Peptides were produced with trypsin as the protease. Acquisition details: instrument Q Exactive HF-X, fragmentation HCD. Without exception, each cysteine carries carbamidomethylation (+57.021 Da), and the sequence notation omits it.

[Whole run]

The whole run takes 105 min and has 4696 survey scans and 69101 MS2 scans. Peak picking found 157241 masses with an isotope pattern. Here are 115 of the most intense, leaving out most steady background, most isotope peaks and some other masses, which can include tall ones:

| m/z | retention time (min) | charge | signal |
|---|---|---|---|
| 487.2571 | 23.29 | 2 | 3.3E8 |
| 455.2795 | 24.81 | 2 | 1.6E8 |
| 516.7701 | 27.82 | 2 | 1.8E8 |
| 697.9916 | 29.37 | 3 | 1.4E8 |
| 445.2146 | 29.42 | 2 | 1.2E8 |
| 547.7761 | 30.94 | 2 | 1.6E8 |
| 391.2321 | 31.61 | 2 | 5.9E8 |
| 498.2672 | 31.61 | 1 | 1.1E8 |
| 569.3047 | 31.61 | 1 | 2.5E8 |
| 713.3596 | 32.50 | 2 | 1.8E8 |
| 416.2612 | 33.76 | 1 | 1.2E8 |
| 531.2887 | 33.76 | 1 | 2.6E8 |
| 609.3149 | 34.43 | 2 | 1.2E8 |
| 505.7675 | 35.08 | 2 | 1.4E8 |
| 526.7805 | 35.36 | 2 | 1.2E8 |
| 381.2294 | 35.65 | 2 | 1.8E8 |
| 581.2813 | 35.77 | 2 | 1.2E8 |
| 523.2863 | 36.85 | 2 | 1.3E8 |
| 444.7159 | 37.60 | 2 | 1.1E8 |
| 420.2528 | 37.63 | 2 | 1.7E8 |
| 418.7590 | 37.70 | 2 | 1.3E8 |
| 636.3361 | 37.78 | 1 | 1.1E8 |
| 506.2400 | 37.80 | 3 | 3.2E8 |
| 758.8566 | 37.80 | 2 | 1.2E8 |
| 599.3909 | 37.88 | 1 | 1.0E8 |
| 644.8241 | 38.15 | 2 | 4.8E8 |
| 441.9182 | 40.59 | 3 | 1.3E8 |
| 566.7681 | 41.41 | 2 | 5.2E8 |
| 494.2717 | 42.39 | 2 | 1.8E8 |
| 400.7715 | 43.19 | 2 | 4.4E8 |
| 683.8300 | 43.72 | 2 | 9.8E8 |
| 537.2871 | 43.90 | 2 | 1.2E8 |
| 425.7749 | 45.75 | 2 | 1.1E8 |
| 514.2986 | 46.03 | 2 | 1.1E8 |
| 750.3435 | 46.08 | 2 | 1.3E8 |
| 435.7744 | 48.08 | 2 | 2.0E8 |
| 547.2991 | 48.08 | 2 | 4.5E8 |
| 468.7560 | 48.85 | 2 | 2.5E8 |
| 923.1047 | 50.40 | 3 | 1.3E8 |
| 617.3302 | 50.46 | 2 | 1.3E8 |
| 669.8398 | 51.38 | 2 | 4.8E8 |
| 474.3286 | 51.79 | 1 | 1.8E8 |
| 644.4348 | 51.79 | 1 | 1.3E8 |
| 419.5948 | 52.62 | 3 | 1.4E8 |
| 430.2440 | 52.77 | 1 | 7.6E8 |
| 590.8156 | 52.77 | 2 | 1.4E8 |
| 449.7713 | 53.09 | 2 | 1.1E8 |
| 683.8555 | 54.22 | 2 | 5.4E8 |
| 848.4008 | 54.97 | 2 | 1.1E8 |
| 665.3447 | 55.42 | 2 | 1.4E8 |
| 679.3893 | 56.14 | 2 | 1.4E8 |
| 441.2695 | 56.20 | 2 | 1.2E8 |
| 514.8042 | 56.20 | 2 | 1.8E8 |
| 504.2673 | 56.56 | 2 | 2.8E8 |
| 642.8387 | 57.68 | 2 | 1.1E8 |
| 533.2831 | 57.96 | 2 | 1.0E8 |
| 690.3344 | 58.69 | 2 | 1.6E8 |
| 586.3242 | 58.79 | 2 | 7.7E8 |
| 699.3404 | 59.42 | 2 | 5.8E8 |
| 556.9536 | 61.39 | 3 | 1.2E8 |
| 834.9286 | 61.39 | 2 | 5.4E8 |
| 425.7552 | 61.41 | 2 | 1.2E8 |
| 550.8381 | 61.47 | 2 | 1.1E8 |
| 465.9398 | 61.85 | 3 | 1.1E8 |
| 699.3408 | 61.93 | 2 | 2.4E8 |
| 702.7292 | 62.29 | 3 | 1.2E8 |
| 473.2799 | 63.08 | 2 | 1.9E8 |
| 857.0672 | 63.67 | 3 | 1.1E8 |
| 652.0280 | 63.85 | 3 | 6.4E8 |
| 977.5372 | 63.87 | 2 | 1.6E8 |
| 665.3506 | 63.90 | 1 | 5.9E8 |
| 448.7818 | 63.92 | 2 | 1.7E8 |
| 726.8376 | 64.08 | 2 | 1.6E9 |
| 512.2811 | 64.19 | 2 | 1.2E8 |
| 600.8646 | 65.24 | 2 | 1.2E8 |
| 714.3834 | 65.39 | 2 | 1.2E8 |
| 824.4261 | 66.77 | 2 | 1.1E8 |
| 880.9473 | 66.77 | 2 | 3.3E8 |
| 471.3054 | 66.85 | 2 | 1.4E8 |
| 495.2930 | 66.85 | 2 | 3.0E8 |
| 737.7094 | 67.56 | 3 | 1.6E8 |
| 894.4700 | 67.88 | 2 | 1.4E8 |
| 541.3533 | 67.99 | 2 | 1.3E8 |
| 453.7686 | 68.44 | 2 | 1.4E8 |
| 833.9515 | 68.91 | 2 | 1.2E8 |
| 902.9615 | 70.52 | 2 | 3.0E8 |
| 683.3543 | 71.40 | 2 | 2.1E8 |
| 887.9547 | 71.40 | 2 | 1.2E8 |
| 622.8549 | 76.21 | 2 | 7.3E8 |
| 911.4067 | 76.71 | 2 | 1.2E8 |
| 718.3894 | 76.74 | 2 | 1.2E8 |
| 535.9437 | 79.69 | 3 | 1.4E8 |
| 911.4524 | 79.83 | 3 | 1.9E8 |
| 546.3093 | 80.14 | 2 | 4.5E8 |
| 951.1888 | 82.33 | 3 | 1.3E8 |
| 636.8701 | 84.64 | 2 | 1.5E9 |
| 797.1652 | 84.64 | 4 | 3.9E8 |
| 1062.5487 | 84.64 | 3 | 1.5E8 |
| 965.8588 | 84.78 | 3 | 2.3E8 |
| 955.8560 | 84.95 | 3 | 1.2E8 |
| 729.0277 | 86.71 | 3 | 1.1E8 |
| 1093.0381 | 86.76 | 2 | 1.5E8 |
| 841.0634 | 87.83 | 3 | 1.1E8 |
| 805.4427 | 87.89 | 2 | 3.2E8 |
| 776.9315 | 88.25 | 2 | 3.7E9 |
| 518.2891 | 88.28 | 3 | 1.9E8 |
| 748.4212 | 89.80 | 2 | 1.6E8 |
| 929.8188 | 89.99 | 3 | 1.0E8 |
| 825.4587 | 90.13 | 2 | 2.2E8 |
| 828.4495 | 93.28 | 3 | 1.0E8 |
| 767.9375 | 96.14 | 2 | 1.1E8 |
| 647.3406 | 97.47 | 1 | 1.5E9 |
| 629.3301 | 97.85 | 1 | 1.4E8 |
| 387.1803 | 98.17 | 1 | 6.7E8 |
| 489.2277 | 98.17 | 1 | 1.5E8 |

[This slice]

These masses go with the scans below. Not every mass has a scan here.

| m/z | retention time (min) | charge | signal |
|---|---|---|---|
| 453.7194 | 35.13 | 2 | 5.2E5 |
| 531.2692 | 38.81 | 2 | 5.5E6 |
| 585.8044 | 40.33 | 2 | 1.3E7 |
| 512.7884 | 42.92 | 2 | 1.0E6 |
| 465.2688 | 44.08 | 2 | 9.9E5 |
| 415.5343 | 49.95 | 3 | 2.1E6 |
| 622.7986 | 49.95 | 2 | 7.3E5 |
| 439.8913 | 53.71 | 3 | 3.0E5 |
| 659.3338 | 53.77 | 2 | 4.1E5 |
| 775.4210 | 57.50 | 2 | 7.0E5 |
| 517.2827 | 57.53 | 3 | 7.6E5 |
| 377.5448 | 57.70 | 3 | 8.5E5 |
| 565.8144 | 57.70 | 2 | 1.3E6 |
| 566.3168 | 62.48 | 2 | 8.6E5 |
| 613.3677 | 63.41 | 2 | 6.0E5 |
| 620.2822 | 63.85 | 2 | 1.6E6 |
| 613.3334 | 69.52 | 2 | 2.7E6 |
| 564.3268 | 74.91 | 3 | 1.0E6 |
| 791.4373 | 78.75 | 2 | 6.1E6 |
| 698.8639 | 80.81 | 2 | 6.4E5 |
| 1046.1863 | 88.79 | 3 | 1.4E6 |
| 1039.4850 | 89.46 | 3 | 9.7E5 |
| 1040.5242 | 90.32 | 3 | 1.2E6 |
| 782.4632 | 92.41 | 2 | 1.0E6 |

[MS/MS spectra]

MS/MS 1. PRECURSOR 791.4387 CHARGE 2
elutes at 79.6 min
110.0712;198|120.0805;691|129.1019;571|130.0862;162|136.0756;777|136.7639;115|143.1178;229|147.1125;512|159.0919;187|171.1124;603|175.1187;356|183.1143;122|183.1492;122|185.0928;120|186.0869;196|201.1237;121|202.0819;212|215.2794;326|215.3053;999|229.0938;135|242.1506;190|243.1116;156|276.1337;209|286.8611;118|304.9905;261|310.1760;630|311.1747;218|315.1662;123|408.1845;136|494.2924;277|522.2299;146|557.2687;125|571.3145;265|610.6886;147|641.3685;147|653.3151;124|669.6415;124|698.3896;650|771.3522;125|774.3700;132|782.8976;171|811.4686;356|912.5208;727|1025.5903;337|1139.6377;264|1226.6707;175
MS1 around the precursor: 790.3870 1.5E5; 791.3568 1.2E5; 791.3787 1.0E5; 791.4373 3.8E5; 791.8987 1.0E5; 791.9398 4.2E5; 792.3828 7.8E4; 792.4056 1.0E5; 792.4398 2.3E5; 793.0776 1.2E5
Peak identities:
  120.0805 Imm-F
  129.1019 y1-H2O
  130.0862 y1-NH3
  136.0756 Imm-Y
  143.1178 a2
  147.1125 y1
  171.1124 b2
  186.0869 internal-AN
  202.0819 internal-NS
  242.1506 b3
  276.1337 internal-GFA
  310.1760 y2
  315.1662 internal-SNL
  494.2924 y4
  557.2687 b6
  641.3685 y5
  653.3151 b7-NH3
  698.3896 y6
  811.4686 y7
  912.5208 y8
  1025.5903 y9
  1139.6377 y10
  1226.6707 y11
Proposed sequence: LGANSNLTIGFAIYK [0.99]

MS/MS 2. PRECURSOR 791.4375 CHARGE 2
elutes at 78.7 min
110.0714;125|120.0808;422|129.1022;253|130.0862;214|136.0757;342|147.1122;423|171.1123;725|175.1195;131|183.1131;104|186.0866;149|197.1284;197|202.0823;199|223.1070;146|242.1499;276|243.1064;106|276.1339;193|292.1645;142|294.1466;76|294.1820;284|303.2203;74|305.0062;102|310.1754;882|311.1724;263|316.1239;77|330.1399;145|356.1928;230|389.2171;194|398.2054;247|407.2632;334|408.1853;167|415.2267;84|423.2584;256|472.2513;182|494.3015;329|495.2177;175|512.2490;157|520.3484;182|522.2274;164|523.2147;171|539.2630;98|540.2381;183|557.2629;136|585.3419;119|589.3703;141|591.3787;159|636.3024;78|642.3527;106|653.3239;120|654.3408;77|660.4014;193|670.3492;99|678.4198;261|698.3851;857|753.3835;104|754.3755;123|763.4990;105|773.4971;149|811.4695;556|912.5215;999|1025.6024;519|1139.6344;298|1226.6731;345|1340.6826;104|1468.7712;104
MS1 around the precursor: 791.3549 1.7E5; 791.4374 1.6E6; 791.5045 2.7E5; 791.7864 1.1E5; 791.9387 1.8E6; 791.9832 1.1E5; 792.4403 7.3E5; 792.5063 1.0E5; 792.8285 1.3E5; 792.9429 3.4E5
Same precursor as scan 1. Shared peaks include scan 1's y2, y4, y6, y7, y8, y9, y10 and y11.
Peak identities:
  120.0808 Imm-F
  129.1022 y1-H2O
  130.0862 y1-NH3
  136.0757 Imm-Y
  147.1122 y1
  171.1123 b2
  186.0866 internal-AN
  202.0823 internal-NS
  242.1499 b3
  243.1064 internal-GAN
  276.1339 internal-GFA
  292.1645 y2-H2O
  310.1754 y2
  316.1239 internal-NSN
  330.1399 internal-GANS
  356.1928 b4
  389.2171 internal-IGFA
  423.2584 y3
  494.3015 y4
  539.2630 b6-H2O
  540.2381 b6-NH3
  557.2629 b6
  642.3527 a7
  653.3239 b7-NH3
  670.3492 b7
  698.3851 y6
  753.3835 b8-H2O
  754.3755 b8-NH3
  811.4695 y7
  912.5215 y8
  1025.6024 y9
  1139.6344 y10
  1226.6731 y11
  1468.7712 y14
Proposed sequence: LGANSNLTIGFAIYK [0.99]

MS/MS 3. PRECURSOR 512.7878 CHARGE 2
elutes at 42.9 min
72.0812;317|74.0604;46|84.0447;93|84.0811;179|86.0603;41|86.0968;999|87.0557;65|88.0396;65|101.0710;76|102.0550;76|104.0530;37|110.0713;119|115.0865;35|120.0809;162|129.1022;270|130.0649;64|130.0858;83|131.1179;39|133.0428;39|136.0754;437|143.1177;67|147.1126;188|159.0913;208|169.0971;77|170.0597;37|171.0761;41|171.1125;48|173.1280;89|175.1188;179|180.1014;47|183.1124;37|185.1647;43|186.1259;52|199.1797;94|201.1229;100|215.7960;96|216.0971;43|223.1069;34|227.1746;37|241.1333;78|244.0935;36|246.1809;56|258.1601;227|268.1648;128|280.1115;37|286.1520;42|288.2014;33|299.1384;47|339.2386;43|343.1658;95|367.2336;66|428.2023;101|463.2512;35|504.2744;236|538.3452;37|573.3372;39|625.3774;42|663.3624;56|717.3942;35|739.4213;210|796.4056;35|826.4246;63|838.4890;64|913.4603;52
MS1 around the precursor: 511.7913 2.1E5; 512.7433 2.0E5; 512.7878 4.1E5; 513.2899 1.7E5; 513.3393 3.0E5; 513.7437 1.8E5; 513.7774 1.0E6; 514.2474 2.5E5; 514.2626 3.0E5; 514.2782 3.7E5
Peak identities:
  72.0812 Imm-V
  86.0968 Imm-L/I
  87.0557 Imm-N
  110.0713 Imm-H
  159.0913 Imm-W
  175.1188 y1
  199.1797 internal-LI-CO
  227.1746 internal-LI
  258.1601 a2
  286.1520 b2
  288.2014 y2
  504.2744 precursor-NH3(2+)
  538.3452 y4
  625.3774 y5
  739.4213 y6
  838.4890 y7
Proposed sequence: WVNSHLIR [0.99]

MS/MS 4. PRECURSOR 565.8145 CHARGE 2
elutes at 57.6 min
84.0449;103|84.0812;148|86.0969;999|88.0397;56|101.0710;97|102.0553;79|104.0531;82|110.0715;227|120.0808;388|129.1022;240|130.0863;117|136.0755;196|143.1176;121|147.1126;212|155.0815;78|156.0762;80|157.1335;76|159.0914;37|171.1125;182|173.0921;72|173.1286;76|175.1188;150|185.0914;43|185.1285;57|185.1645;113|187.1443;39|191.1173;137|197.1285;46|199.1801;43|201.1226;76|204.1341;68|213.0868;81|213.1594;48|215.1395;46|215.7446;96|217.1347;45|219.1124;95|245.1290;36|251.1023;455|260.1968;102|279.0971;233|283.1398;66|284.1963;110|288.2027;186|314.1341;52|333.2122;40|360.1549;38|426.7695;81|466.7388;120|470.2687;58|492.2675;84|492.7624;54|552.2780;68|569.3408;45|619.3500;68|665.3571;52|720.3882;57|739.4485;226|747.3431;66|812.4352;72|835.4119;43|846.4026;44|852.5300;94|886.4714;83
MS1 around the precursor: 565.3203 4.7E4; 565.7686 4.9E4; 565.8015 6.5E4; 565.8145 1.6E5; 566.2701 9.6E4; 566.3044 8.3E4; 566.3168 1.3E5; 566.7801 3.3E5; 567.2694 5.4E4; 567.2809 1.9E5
Peak identities:
  84.0812 Imm-K-NH3
  86.0969 Imm-L/I
  88.0397 a1
  110.0715 Imm-H
  129.1022 y1-H2O
  130.0863 y1-NH3
  136.0755 Imm-Y
  143.1176 internal-LG-CO
  147.1126 y1
  171.1125 internal-LG
  185.1645 internal-LV-CO
  213.1594 internal-LV
  251.1023 a2
  279.0971 b2
  284.1963 internal-LGL
  333.2122 y3
  426.7695 y8(2+)
  470.2687 y4
  492.7624 b9(2+)
  569.3408 y5
  739.4485 y7
  852.5300 y8
Proposed sequence: DYLGLVHSVK [0.99]

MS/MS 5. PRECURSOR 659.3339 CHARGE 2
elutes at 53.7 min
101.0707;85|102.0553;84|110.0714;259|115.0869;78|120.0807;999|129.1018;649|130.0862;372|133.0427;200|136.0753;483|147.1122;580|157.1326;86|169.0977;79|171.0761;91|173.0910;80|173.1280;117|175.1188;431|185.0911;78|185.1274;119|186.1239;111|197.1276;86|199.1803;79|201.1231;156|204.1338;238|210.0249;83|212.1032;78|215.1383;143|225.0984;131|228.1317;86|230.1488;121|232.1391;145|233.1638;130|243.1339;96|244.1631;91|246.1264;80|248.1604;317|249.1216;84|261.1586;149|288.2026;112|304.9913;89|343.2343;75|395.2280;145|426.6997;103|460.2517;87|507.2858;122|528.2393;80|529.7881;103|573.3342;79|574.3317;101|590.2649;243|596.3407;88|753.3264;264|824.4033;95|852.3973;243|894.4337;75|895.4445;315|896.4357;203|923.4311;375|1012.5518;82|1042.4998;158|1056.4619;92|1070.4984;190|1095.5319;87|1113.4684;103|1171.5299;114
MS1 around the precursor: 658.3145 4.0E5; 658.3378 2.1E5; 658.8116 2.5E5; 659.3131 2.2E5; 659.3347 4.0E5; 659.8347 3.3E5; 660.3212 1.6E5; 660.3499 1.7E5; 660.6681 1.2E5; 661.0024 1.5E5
Peak identities:
  120.0807 Imm-F
  129.1018 y1-H2O
  130.0862 y1-NH3
  136.0753 Imm-Y
  147.1122 y1
  230.1488 y2-H2O
  248.1604 y2
  249.1216 internal-FT
  395.2280 y3
  426.6997 b7(2+)
  590.2649 b5
  753.3264 b6
  824.4033 a7
  852.3973 b7
  923.4311 b8
  1042.4998 a9
  1070.4984 b9
  1171.5299 b10
Proposed sequence: RGNFDYVAFTK [0.99]

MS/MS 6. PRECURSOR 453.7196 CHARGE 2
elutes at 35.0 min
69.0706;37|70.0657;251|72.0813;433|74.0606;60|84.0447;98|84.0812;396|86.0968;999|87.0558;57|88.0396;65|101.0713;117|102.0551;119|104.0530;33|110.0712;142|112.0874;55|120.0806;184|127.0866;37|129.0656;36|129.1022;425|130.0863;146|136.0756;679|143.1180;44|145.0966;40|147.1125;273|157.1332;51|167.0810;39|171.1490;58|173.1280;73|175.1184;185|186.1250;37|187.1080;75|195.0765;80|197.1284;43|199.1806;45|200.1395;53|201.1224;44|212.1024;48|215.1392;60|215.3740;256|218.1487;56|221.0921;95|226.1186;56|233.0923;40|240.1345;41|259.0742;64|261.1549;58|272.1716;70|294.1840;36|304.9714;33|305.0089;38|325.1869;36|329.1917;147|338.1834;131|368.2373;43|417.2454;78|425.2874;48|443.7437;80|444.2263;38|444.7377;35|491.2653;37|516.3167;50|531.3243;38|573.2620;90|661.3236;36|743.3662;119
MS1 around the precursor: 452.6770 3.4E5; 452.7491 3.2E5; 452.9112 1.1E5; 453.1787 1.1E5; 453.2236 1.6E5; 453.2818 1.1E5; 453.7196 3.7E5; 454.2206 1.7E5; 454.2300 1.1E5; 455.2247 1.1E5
Peak identities:
  70.0657 Imm-P
  84.0447 Imm-E-H2O
  86.0968 Imm-L/I
  88.0396 Imm-D
  102.0551 Imm-E
  112.0874 Imm-R-NH3
  136.0756 Imm-Y
  175.1184 y1
  221.0921 b2
  272.1716 y2
  329.1917 y3
  573.2620 y5
  743.3662 y7
Proposed sequence: YGIEDGPR [0.99]

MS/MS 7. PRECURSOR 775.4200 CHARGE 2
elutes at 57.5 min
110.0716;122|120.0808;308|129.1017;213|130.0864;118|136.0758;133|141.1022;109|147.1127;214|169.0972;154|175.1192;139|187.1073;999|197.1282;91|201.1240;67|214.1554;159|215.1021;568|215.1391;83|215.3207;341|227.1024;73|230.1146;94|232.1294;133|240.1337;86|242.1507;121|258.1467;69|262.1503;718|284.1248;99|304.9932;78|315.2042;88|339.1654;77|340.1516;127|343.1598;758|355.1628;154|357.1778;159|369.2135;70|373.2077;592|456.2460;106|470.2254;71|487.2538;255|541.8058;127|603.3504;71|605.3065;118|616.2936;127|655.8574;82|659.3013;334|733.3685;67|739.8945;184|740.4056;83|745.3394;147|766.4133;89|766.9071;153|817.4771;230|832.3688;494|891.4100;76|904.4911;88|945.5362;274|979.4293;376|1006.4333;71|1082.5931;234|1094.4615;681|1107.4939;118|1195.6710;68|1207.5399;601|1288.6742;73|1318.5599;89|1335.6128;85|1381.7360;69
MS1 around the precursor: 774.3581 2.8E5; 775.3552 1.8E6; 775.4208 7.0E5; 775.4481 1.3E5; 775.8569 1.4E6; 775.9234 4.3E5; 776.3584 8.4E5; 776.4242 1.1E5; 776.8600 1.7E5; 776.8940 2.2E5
Peak identities:
  110.0716 Imm-H
  141.1022 a2
  169.0972 b2
  175.1192 y1
  240.1337 b3
  262.1503 y2
  284.1248 internal-PAD
  355.1628 b4
  541.8058 y9(2+)
  603.3504 y5
  605.3065 b6
  655.8574 y11(2+)
  733.3685 b7
  739.8945 y13(2+)
  766.4133 precursor-H2O(2+)
  766.9071 precursor-NH3(2+)
  817.4771 y7
  945.5362 y8
  1082.5931 y9
  1195.6710 y10
  1288.6742 b12
  1381.7360 y12
Proposed sequence: APADLHQTLLIDSR [0.99]

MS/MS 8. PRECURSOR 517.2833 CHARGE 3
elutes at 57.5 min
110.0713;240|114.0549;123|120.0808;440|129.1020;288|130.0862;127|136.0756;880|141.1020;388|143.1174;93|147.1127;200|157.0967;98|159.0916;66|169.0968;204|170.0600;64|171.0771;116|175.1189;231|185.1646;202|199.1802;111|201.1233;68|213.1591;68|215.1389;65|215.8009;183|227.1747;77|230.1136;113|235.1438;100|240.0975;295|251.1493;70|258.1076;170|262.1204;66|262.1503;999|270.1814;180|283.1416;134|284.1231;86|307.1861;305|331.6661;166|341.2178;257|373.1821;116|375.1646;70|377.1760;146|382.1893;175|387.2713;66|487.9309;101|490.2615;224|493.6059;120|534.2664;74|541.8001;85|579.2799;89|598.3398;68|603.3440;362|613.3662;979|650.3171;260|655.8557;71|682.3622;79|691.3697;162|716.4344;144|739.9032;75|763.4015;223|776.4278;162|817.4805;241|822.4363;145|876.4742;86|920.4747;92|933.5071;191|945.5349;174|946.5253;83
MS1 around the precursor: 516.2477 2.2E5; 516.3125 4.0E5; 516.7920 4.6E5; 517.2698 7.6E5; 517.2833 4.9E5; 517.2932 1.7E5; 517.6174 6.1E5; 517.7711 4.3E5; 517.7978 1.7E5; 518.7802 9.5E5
Same neutral mass as scan 7, at another charge and at about the same time. Recurring here: scan 7's y1, y2, y5, y7, y8, y9(2+), y11(2+) and y13(2+).
Peak identities:
  110.0713 Imm-H
  141.1020 a2
  169.0968 b2
  175.1189 y1
  262.1503 y2
  284.1231 internal-PAD
  377.1760 y3
  490.2615 y4
  493.6059 y13(3+)
  534.2664 internal-PADLH
  541.8001 y9(2+)
  598.3398 y10(2+)
  603.3440 y5
  655.8557 y11(2+)
  682.3622 y12-H2O(2+)
  691.3697 y12(2+)
  716.4344 y6
  739.9032 y13(2+)
  817.4805 y7
  945.5349 y8
Proposed sequence: APADLHQTLLIDSR [0.99]

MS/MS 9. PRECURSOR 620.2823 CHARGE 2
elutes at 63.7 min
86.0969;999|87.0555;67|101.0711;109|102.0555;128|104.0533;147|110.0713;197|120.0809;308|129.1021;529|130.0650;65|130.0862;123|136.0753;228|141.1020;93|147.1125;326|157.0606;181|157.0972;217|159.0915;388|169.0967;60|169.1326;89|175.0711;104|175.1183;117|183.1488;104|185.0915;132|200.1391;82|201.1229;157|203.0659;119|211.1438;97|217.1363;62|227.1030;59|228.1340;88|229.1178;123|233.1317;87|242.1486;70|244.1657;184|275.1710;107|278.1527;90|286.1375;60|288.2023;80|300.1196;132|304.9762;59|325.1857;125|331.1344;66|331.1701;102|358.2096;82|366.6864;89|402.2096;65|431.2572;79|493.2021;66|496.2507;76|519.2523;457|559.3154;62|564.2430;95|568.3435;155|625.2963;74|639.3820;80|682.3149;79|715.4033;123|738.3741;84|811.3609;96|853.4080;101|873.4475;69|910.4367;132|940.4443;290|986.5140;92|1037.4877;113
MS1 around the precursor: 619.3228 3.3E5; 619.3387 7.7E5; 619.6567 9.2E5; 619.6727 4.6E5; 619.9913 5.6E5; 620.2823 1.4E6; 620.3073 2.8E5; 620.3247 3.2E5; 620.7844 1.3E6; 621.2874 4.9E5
Peak identities:
  86.0969 Imm-L/I
  102.0555 Imm-E
  104.0533 Imm-M
  120.0809 Imm-F
  129.1021 y1-H2O
  130.0862 y1-NH3
  147.1125 y1
  175.0711 a2
  203.0659 b2
  278.1527 y2
  300.1196 b3
  496.2507 y4
  519.2523 y9(2+)
  625.2963 y5
  738.3741 y6
  853.4080 y7
  940.4443 y8
  1037.4877 y9
Proposed sequence: SDPSDIEAFMK [0.99]

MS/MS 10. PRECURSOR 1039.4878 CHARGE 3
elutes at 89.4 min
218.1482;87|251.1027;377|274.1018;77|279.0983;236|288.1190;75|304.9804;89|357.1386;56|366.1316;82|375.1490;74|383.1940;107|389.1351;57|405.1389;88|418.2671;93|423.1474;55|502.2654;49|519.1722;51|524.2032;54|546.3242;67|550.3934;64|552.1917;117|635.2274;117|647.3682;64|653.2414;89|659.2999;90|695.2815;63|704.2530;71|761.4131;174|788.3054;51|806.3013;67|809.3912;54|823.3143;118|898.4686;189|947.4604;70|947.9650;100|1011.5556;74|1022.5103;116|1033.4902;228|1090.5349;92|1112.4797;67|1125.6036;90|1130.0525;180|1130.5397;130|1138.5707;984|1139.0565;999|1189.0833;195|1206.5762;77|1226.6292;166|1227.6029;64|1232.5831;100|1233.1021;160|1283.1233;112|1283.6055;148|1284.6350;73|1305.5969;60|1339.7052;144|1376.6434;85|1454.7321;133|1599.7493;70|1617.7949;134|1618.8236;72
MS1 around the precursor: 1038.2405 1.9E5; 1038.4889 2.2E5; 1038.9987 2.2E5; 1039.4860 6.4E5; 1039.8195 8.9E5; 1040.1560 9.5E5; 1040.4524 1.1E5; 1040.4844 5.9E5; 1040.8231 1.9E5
Peak identities:
  218.1482 y2
  251.1027 a2
  274.1018 internal-SGE
  279.0983 b2
  288.1190 internal-GET
  366.1316 b3
  375.1490 internal-SGET
  383.1940 internal-PLGD
  405.1389 b4-H2O
  418.2671 y4
  423.1474 b4
  546.3242 y6
  552.1917 b5
  635.2274 b6-H2O
  647.3682 y7
  653.2414 b6
  659.2999 internal-PLGDFE
  761.4131 y8
  823.3143 b8-H2O
  898.4686 y9
  947.4604 y17(2+)
  947.9650 y17(2+) 13C
  1011.5556 y10
  1033.4902 y19(2+)
  1125.6036 y11
  1130.0525 y21-NH3(2+)
  1138.5707 y21(2+)
  1189.0833 y22(2+)
  1226.6292 y12
  1232.5831 y23(2+)
  1283.1233 y24(2+)
  1454.7321 y14
  1617.7949 y15
Proposed sequence: DYSGETSTPLGDFEYDLTNLHNTGASIAK [0.99]

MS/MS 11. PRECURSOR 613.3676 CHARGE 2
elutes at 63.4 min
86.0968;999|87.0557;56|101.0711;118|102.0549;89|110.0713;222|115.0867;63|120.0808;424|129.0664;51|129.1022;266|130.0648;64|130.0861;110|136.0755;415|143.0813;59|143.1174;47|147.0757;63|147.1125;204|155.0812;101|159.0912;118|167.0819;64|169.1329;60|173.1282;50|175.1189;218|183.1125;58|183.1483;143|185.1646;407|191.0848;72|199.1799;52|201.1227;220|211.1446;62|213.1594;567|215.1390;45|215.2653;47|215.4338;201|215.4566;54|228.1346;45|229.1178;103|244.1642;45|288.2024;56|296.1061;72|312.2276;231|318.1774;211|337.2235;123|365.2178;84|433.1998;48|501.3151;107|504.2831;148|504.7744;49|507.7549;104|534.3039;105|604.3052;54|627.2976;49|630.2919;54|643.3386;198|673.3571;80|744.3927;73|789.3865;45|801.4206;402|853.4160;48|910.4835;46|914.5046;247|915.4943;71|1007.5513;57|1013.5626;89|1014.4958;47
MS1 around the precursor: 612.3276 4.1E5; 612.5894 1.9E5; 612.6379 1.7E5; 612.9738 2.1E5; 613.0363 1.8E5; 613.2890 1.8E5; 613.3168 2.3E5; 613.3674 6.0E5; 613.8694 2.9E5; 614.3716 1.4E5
Peak identities:
  86.0968 Imm-L/I
  175.1189 y1
  185.1646 a2
  213.1594 b2
  288.2024 y2
  312.2276 b3
  501.3151 y5
  673.3571 y7
  744.3927 y8
  801.4206 y9
  914.5046 y10
  1013.5626 y11
Proposed sequence: VLVIGAGDGGVIR [0.99]

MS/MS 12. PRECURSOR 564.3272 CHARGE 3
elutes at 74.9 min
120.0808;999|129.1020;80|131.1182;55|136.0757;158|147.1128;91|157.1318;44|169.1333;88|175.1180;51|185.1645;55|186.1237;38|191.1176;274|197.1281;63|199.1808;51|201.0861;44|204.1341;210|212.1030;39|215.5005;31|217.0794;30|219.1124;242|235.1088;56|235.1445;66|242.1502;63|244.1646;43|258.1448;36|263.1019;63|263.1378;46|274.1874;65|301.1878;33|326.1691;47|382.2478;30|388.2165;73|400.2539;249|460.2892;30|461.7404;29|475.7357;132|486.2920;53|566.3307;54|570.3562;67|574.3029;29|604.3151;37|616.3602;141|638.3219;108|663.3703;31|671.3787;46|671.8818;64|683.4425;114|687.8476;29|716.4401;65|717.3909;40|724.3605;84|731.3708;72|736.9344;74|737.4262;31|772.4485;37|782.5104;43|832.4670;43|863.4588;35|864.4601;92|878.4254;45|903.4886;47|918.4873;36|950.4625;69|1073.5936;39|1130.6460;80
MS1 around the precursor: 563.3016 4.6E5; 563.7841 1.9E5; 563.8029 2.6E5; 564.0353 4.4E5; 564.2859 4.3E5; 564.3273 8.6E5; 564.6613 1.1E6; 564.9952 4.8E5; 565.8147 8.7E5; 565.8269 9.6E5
Peak identities:
  120.0808 Imm-F
  129.1020 y1-H2O
  147.1128 y1
  169.1333 internal-PV-CO
  186.1237 y2-H2O
  191.1176 a2
  197.1281 internal-PV
  204.1341 y2
  212.1030 internal-PN
  219.1124 b2
  242.1502 internal-LQ
  400.2539 y4
  460.2892 y9(2+)
  570.3562 y6
  616.3602 y12(2+)
  671.3787 y13-H2O(2+)
  671.8818 y13-NH3(2+)
  683.4425 y7
  736.9344 y14(2+)
  772.4485 y15(2+)
  782.5104 y8
Proposed sequence: FALQTPNHVLGLPVGK [0.99]

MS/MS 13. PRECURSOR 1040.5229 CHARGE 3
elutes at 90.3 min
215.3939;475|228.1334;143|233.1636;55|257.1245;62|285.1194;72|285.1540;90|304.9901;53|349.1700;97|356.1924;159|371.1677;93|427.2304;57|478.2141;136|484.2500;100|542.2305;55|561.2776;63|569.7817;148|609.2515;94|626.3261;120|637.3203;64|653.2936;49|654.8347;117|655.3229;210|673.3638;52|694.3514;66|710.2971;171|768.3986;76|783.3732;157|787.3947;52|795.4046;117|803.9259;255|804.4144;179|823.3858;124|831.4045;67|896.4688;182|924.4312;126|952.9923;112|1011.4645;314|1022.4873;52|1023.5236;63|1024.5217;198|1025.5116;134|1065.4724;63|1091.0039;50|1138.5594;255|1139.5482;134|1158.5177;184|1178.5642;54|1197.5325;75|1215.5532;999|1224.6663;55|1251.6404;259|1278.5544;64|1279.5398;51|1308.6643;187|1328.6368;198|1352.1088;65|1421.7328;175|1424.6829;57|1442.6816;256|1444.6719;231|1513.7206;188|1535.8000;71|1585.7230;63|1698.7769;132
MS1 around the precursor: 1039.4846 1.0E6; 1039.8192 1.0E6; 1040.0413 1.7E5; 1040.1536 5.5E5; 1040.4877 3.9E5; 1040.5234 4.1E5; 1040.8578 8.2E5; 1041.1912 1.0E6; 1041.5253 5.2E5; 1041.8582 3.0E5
Peak identities:
  228.1334 internal-NI
  257.1245 internal-NAA
  285.1540 internal-NIG
  349.1700 y3
  356.1924 internal-LQN
  371.1677 internal-NAAN
  478.2141 y4
  484.2500 internal-QLQN
  542.2305 b4
  561.2776 b9-NH3(2+)
  569.7817 b9(2+)
  609.2515 y5
  626.3261 b10(2+)
  654.8347 b11(2+)
  655.3229 b5
  710.2971 y6
  768.3986 b13(2+)
  783.3732 b6
  795.4046 b14-NH3(2+)
  803.9259 b14(2+)
  823.3858 y7
  896.4688 b7
  924.4312 y8
  952.9923 b17(2+)
  1011.4645 y9
  1024.5217 b8
  1138.5594 b9
  1158.5177 y10
  1197.5325 y11-H2O
  1215.5532 y11
  1251.6404 b10
  1308.6643 b11
  1328.6368 y12
  1421.7328 b12
  1424.6829 y13-H2O
  1442.6816 y13
  1513.7206 y14
  1535.8000 b13
  1698.7769 y16
Proposed sequence: FQEHLQLQNIGINAANIGFSTLTMESDK [0.99]

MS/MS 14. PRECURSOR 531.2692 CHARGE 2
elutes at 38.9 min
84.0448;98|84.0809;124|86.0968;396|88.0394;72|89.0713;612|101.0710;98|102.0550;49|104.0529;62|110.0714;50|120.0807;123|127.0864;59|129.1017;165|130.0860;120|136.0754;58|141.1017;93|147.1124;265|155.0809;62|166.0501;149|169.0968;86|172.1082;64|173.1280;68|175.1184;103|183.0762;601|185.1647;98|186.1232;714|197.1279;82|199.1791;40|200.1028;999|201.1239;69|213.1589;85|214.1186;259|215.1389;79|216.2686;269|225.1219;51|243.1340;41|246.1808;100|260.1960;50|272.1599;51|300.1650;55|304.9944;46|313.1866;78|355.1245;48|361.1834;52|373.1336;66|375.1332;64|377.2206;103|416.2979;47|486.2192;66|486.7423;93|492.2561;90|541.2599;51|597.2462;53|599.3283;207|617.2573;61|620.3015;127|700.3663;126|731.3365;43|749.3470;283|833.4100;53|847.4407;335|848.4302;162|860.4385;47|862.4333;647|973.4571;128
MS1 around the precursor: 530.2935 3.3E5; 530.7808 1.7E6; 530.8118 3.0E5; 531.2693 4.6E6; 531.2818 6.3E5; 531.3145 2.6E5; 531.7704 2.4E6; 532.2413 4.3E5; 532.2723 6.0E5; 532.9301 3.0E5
Peak identities:
  84.0448 Imm-E-H2O
  84.0809 Imm-K-NH3
  86.0968 Imm-L/I
  101.0710 Imm-Q
  102.0550 Imm-E
  104.0529 Imm-M
  129.1017 y1-H2O
  130.0860 y1-NH3
  147.1124 y1
  172.1082 a2
  183.0762 b2-NH3
  200.1028 b2
  215.1389 internal-LE-CO
  225.1219 internal-LE-H2O
  243.1340 internal-LE
  246.1808 y2
  313.1866 b3
  355.1245 internal-EQN[+0.9840]-H2O
  373.1336 internal-EQN[+0.9840]
  375.1332 internal-QN[+0.9840]M
  377.2206 y3
  486.2192 internal-LEQN[+0.9840]
  486.7423 y8-H2O(2+)
  620.3015 y5
  731.3365 y6-H2O
  749.3470 y6
  862.4333 y7
  973.4571 y8-NH3
Proposed sequence: AQLEQN[+0.9840]MVK [0.85]; else AQLEQ[+0.9840]NMVK [0.15]
Same sequence; the site is what is uncertain.

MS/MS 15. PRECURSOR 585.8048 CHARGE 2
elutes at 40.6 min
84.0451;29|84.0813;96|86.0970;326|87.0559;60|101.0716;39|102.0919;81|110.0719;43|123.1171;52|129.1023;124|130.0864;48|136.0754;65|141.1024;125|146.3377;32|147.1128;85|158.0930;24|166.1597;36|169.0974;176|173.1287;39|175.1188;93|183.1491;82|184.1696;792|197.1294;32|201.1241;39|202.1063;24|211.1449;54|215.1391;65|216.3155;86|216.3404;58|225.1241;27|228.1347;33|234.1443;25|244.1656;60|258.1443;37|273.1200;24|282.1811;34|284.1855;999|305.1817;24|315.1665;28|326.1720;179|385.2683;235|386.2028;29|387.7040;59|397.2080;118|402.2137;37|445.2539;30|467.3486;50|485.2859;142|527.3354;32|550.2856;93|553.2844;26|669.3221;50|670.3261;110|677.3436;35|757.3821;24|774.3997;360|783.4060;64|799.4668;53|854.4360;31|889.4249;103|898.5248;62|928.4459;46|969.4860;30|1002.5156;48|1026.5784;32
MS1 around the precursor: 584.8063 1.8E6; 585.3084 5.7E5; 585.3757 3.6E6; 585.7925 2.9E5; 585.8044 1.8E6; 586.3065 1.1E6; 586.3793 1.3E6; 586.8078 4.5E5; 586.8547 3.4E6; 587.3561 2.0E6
Peak identities:
  84.0451 Imm-E-H2O
  84.0813 Imm-K-NH3
  86.0970 Imm-L/I
  129.1023 y1-H2O
  130.0864 y1-NH3
  141.1024 a2
  147.1128 y1
  169.0974 b2
  234.1443 y2
  282.1811 b3
  305.1817 y3
  326.1720 internal-PLD
  387.7040 y8(2+)
  397.2080 b4
  550.2856 y11(2+)
  677.3436 y7
  774.3997 y8
  889.4249 y9
  1002.5156 y10
Proposed sequence: APLDPGSVEASK [0.99]

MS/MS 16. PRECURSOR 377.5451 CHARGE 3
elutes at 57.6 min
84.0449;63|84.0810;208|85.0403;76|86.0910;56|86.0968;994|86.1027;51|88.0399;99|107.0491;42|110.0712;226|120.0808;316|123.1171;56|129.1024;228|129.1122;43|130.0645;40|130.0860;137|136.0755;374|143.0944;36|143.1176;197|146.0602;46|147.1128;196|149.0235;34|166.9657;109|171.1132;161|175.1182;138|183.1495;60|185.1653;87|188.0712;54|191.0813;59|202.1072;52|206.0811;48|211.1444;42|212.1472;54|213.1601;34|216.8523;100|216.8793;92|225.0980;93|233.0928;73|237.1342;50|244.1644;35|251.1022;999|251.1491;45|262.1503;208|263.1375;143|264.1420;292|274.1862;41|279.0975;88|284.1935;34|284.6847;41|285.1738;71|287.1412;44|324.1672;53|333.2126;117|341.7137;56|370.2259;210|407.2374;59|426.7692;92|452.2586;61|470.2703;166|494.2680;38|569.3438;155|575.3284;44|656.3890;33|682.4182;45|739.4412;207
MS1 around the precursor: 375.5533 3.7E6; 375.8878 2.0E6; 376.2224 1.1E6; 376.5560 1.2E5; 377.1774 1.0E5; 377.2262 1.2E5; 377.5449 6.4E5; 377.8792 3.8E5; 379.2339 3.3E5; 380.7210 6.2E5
The same neutral mass as scan 4, at another charge and at about the same time. Recurring here: that scan's b2, y1, y3, y4, y5, y7 and y8(2+).
Peak identities:
  84.0810 Imm-K-NH3
  86.0968 Imm-L/I
  88.0399 a1
  110.0712 Imm-H
  129.1024 y1-H2O
  130.0860 y1-NH3
  136.0755 Imm-Y
  143.1176 internal-LG-CO
  147.1128 y1
  171.1132 internal-LG
  185.1653 internal-LV-CO
  213.1601 internal-LV
  225.0980 internal-HS
  237.1342 internal-VH
  251.1022 a2
  279.0975 b2
  285.1738 y5(2+)
  324.1672 internal-VHS
  333.2126 y3
  341.7137 y6(2+)
  370.2259 y7(2+)
  407.2374 internal-GLVH
  426.7692 y8(2+)
  452.2586 y4-H2O
  470.2703 y4
  569.3438 y5
  682.4182 y6
  739.4412 y7
Proposed sequence: DYLGLVHSVK [0.99]

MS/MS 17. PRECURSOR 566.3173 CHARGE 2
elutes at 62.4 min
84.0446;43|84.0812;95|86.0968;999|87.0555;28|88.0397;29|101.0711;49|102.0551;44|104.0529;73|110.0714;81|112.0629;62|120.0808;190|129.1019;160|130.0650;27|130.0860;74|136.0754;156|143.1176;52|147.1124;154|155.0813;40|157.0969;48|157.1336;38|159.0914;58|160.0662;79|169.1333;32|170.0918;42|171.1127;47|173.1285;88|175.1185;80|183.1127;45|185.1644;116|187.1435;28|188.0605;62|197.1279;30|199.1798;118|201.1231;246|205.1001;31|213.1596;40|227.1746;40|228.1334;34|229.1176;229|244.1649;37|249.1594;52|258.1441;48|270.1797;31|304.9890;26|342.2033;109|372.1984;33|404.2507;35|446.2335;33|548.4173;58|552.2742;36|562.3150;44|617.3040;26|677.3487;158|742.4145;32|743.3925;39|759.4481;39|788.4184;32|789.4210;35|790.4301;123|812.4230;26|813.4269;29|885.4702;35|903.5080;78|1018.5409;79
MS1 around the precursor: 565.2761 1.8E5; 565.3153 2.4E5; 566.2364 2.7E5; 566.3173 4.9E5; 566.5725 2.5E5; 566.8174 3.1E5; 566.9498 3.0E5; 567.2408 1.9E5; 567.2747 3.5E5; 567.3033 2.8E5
Peak identities:
  84.0812 Imm-K-NH3
  86.0968 Imm-L/I
  88.0397 Imm-D
  129.1019 y1-H2O
  130.0860 y1-NH3
  143.1176 internal-AV-CO
  147.1124 y1
  171.1127 internal-AV
  199.1798 internal-LL-CO
  201.1231 a2
  227.1746 internal-LL
  229.1176 b2
  258.1441 internal-SAV
  342.2033 b3
  404.2507 y4
  562.3150 y6
  677.3487 y7
  790.4301 y8
  903.5080 y9
  1018.5409 y10
Proposed sequence: IDLLDSASAVK [0.99]

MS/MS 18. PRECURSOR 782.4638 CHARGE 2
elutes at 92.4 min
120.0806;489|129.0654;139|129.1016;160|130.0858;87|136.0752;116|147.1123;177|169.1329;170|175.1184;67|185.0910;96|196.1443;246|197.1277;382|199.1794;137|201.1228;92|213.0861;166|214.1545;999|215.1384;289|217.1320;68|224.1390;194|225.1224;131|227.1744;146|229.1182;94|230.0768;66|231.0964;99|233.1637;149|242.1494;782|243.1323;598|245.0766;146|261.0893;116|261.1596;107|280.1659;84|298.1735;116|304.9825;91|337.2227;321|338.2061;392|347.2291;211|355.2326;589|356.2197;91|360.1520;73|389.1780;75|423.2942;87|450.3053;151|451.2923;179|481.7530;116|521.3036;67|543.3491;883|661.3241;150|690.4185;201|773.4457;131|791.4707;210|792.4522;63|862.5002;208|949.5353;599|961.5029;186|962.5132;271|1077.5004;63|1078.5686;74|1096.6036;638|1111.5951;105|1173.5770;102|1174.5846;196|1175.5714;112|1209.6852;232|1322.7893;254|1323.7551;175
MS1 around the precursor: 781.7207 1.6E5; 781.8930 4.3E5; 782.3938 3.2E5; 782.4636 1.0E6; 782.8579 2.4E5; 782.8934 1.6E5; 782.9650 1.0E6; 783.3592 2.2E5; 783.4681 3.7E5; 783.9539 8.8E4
Peak identities:
  120.0806 Imm-F
  129.1016 y1-H2O
  130.0858 y1-NH3
  147.1123 y1
  169.1329 internal-PV-CO
  197.1277 internal-PV
  199.1794 internal-IL-CO
  201.1228 internal-VT
  214.1545 a2
  224.1390 b2-H2O
  225.1224 b2-NH3
  227.1744 internal-IL
  233.1637 internal-LF-CO
  242.1494 b2
  261.1596 internal-LF
  280.1659 internal-PVT-H2O
  298.1735 internal-PVT
  337.2227 b3-H2O
  338.2061 b3-NH3
  347.2291 y3
  355.2326 b3
  450.3053 b4-H2O
  451.2923 b4-NH3
  543.3491 y5
  690.4185 y6
  773.4457 b7
  791.4707 y7
  862.5002 y8
  949.5353 y9
  1096.6036 y10
  1209.6852 y11
Proposed sequence: QILLFSATFPVTVK [0.99]

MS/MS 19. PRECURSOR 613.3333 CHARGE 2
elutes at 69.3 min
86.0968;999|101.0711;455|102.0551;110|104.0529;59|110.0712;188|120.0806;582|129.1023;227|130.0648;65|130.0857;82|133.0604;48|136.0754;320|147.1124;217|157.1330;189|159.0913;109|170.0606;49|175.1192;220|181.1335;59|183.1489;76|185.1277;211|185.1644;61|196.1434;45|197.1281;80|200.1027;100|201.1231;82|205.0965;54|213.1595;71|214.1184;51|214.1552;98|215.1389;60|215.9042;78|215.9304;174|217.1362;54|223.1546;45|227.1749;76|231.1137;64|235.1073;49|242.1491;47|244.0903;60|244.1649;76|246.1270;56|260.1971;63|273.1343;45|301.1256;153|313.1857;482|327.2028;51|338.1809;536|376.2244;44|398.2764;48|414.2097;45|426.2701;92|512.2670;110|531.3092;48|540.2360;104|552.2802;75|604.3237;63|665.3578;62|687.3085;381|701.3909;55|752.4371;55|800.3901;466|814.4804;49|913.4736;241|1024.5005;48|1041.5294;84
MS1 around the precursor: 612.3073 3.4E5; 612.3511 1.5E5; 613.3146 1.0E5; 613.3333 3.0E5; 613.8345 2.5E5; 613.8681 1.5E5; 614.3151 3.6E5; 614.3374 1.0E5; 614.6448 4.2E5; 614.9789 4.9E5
Peak identities: no assignments
Proposed sequence: unassigned

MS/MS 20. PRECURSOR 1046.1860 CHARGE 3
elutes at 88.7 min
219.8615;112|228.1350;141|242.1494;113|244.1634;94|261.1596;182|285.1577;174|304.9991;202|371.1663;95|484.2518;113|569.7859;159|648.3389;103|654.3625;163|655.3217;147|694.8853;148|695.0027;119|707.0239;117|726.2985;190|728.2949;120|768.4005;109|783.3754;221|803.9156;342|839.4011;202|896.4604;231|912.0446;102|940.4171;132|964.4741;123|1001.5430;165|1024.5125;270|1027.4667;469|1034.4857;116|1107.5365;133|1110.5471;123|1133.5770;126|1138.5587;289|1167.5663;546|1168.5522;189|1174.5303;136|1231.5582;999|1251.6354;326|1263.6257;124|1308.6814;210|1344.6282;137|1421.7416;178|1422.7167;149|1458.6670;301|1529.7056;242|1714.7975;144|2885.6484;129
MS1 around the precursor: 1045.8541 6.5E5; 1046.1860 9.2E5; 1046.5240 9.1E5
Peak identities:
  228.1350 internal-NI
  242.1494 internal-LQ
  371.1663 internal-NAAN
  484.2518 internal-QLQN
  569.7859 b9(2+)
  655.3217 b5
  726.2985 y6
  768.4005 b13(2+)
  783.3754 b6
  803.9156 b14(2+)
  896.4604 b7
  940.4171 y8
  1024.5125 b8
  1027.4667 y9
  1138.5587 b9
  1168.5522 y22-NH3(2+)
  1174.5303 y10
  1231.5582 y11
  1251.6354 b10
  1308.6814 b11
  1344.6282 y12
  1421.7416 b12
  1458.6670 y13
  1529.7056 y14
  1714.7975 y16
Proposed sequence: FQEHLQLQNIGINAANIGFSTLTM[+15.9949]ESDK selected as M+1 [0.99]

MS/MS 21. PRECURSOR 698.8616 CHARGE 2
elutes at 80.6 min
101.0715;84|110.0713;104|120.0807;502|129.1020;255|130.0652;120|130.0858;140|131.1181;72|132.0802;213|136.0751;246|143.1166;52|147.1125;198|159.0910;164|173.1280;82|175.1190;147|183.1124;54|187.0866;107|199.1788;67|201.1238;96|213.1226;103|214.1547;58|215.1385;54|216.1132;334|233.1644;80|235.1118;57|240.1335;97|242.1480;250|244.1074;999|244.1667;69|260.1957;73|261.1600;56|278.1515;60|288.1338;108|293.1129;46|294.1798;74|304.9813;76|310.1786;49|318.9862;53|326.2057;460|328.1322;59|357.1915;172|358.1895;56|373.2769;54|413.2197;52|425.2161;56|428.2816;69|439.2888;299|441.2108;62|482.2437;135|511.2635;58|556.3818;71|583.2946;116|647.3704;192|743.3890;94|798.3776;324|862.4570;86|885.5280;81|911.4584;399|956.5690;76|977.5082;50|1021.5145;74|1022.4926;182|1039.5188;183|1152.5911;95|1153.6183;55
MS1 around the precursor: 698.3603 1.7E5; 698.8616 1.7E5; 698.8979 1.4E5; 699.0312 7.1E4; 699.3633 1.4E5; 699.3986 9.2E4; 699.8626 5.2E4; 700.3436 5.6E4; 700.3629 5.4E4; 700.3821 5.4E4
Peak identities:
  101.0715 Imm-Q
  120.0807 Imm-F
  129.1020 y1-H2O
  130.0858 y1-NH3
  147.1125 y1
  159.0910 Imm-W
  214.1547 internal-LQ-CO
  215.1385 internal-IT
  216.1132 a2
  242.1480 internal-LQ
  244.1074 b2
  278.1515 y2
  357.1915 b3
  425.2161 y3
  482.2437 y4
  511.2635 y9-H2O(2+)
  583.2946 y5
  798.3776 y7
  911.4584 y8
  1021.5145 y9-H2O
  1022.4926 y9-NH3
  1039.5188 y9
  1152.5911 y10
Proposed sequence: GWLQITNTGFMK selected as M+1 [0.99]

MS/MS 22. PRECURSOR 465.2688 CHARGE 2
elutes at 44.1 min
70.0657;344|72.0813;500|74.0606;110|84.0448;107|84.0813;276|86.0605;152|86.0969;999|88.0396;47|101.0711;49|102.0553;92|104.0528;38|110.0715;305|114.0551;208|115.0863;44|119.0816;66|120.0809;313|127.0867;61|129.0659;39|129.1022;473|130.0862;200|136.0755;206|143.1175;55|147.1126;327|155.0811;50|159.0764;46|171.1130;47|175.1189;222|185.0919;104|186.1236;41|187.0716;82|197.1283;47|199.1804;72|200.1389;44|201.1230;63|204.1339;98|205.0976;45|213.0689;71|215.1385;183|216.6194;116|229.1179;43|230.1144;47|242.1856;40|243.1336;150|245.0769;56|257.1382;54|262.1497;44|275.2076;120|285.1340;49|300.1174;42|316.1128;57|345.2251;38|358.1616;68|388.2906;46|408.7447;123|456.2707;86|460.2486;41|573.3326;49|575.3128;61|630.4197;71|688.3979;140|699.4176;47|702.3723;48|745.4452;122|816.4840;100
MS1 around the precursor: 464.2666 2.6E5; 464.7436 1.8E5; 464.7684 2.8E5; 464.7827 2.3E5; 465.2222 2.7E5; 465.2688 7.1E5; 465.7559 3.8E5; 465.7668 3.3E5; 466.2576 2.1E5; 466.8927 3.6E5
Peak identities:
  84.0448 Imm-E-H2O
  84.0813 Imm-K-NH3
  86.0605 a1
  86.0969 Imm-L/I
  88.0396 Imm-D
  102.0553 Imm-E
  114.0551 b1
  129.1022 y1-H2O
  130.0862 y1-NH3
  147.1126 y1
  185.0919 b2
  275.2076 y2
  300.1174 b3
  316.1128 internal-ADE
  358.1616 internal-DEL
  388.2906 y3
  408.7447 y7(2+)
  630.4197 y5
  745.4452 y6
  816.4840 y7
Proposed sequence: [+42.0106]-AADELIKK [0.99]

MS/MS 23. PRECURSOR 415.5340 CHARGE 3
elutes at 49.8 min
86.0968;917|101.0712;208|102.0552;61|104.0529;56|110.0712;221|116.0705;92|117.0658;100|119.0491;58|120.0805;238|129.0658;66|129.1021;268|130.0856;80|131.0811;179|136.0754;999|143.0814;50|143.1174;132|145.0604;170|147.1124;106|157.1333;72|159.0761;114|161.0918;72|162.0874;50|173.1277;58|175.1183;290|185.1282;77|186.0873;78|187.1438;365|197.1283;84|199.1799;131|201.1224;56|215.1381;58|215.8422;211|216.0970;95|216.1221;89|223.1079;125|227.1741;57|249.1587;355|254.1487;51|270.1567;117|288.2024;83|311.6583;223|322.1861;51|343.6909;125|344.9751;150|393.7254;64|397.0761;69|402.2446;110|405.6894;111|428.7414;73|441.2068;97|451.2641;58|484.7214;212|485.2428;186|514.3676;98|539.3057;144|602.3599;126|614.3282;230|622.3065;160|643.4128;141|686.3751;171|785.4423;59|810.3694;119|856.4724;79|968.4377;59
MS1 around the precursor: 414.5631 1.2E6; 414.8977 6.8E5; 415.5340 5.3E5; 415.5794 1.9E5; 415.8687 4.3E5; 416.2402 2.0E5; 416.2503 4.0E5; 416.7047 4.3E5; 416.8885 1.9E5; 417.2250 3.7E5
Peak identities:
  86.0968 Imm-L/I
  101.0712 internal-AG-CO
  104.0529 Imm-M
  110.0712 Imm-H
  120.0805 Imm-F
  129.0658 internal-AG
  131.0811 internal-SA-CO
  136.0754 Imm-Y
  159.0761 internal-SA
  173.1277 internal-IS-CO
  175.1183 y1
  201.1224 internal-IS
  216.0970 internal-SAG
  249.1587 a2
  311.6583 y4(2+)
  322.1861 y2
  405.6894 y6(2+)
  441.2068 y7(2+)
  484.7214 y8(2+)
  622.3065 y4
  810.3694 y6
  968.4377 y8
Proposed sequence: YISAGMHYFR [0.99]

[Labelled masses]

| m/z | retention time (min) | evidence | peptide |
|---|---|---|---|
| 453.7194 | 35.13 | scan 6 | YGIEDGPR |
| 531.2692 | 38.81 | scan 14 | AQLEQN[+0.9840]MVK (site uncertain) |
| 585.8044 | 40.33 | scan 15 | APLDPGSVEASK |
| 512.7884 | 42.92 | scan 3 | WVNSHLIR |
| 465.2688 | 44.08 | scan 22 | [+42.0106]-AADELIKK |
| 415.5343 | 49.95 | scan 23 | YISAGMHYFR |
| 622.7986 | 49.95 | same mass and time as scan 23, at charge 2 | YISAGMHYFR |
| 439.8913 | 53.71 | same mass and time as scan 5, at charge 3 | RGNFDYVAFTK |
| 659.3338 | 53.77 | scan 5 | RGNFDYVAFTK |
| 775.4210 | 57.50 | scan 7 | APADLHQTLLIDSR |
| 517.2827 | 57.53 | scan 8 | APADLHQTLLIDSR |
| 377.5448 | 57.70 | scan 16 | DYLGLVHSVK |
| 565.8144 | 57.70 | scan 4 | DYLGLVHSVK |
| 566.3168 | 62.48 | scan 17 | IDLLDSASAVK |
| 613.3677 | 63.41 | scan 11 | VLVIGAGDGGVIR |
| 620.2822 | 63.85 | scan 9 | SDPSDIEAFMK |
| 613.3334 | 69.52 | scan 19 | unknown |
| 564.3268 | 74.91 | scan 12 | FALQTPNHVLGLPVGK |
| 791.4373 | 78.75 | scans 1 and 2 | LGANSNLTIGFAIYK |
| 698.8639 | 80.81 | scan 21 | GWLQITNTGFMK selected as M+1 |
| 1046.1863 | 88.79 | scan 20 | FQEHLQLQNIGINAANIGFSTLTM[+15.9949]ESDK selected as M+1 |
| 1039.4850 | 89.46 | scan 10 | DYSGETSTPLGDFEYDLTNLHNTGASIAK |
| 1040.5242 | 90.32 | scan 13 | FQEHLQLQNIGINAANIGFSTLTMESDK |
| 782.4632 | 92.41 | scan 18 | QILLFSATFPVTVK |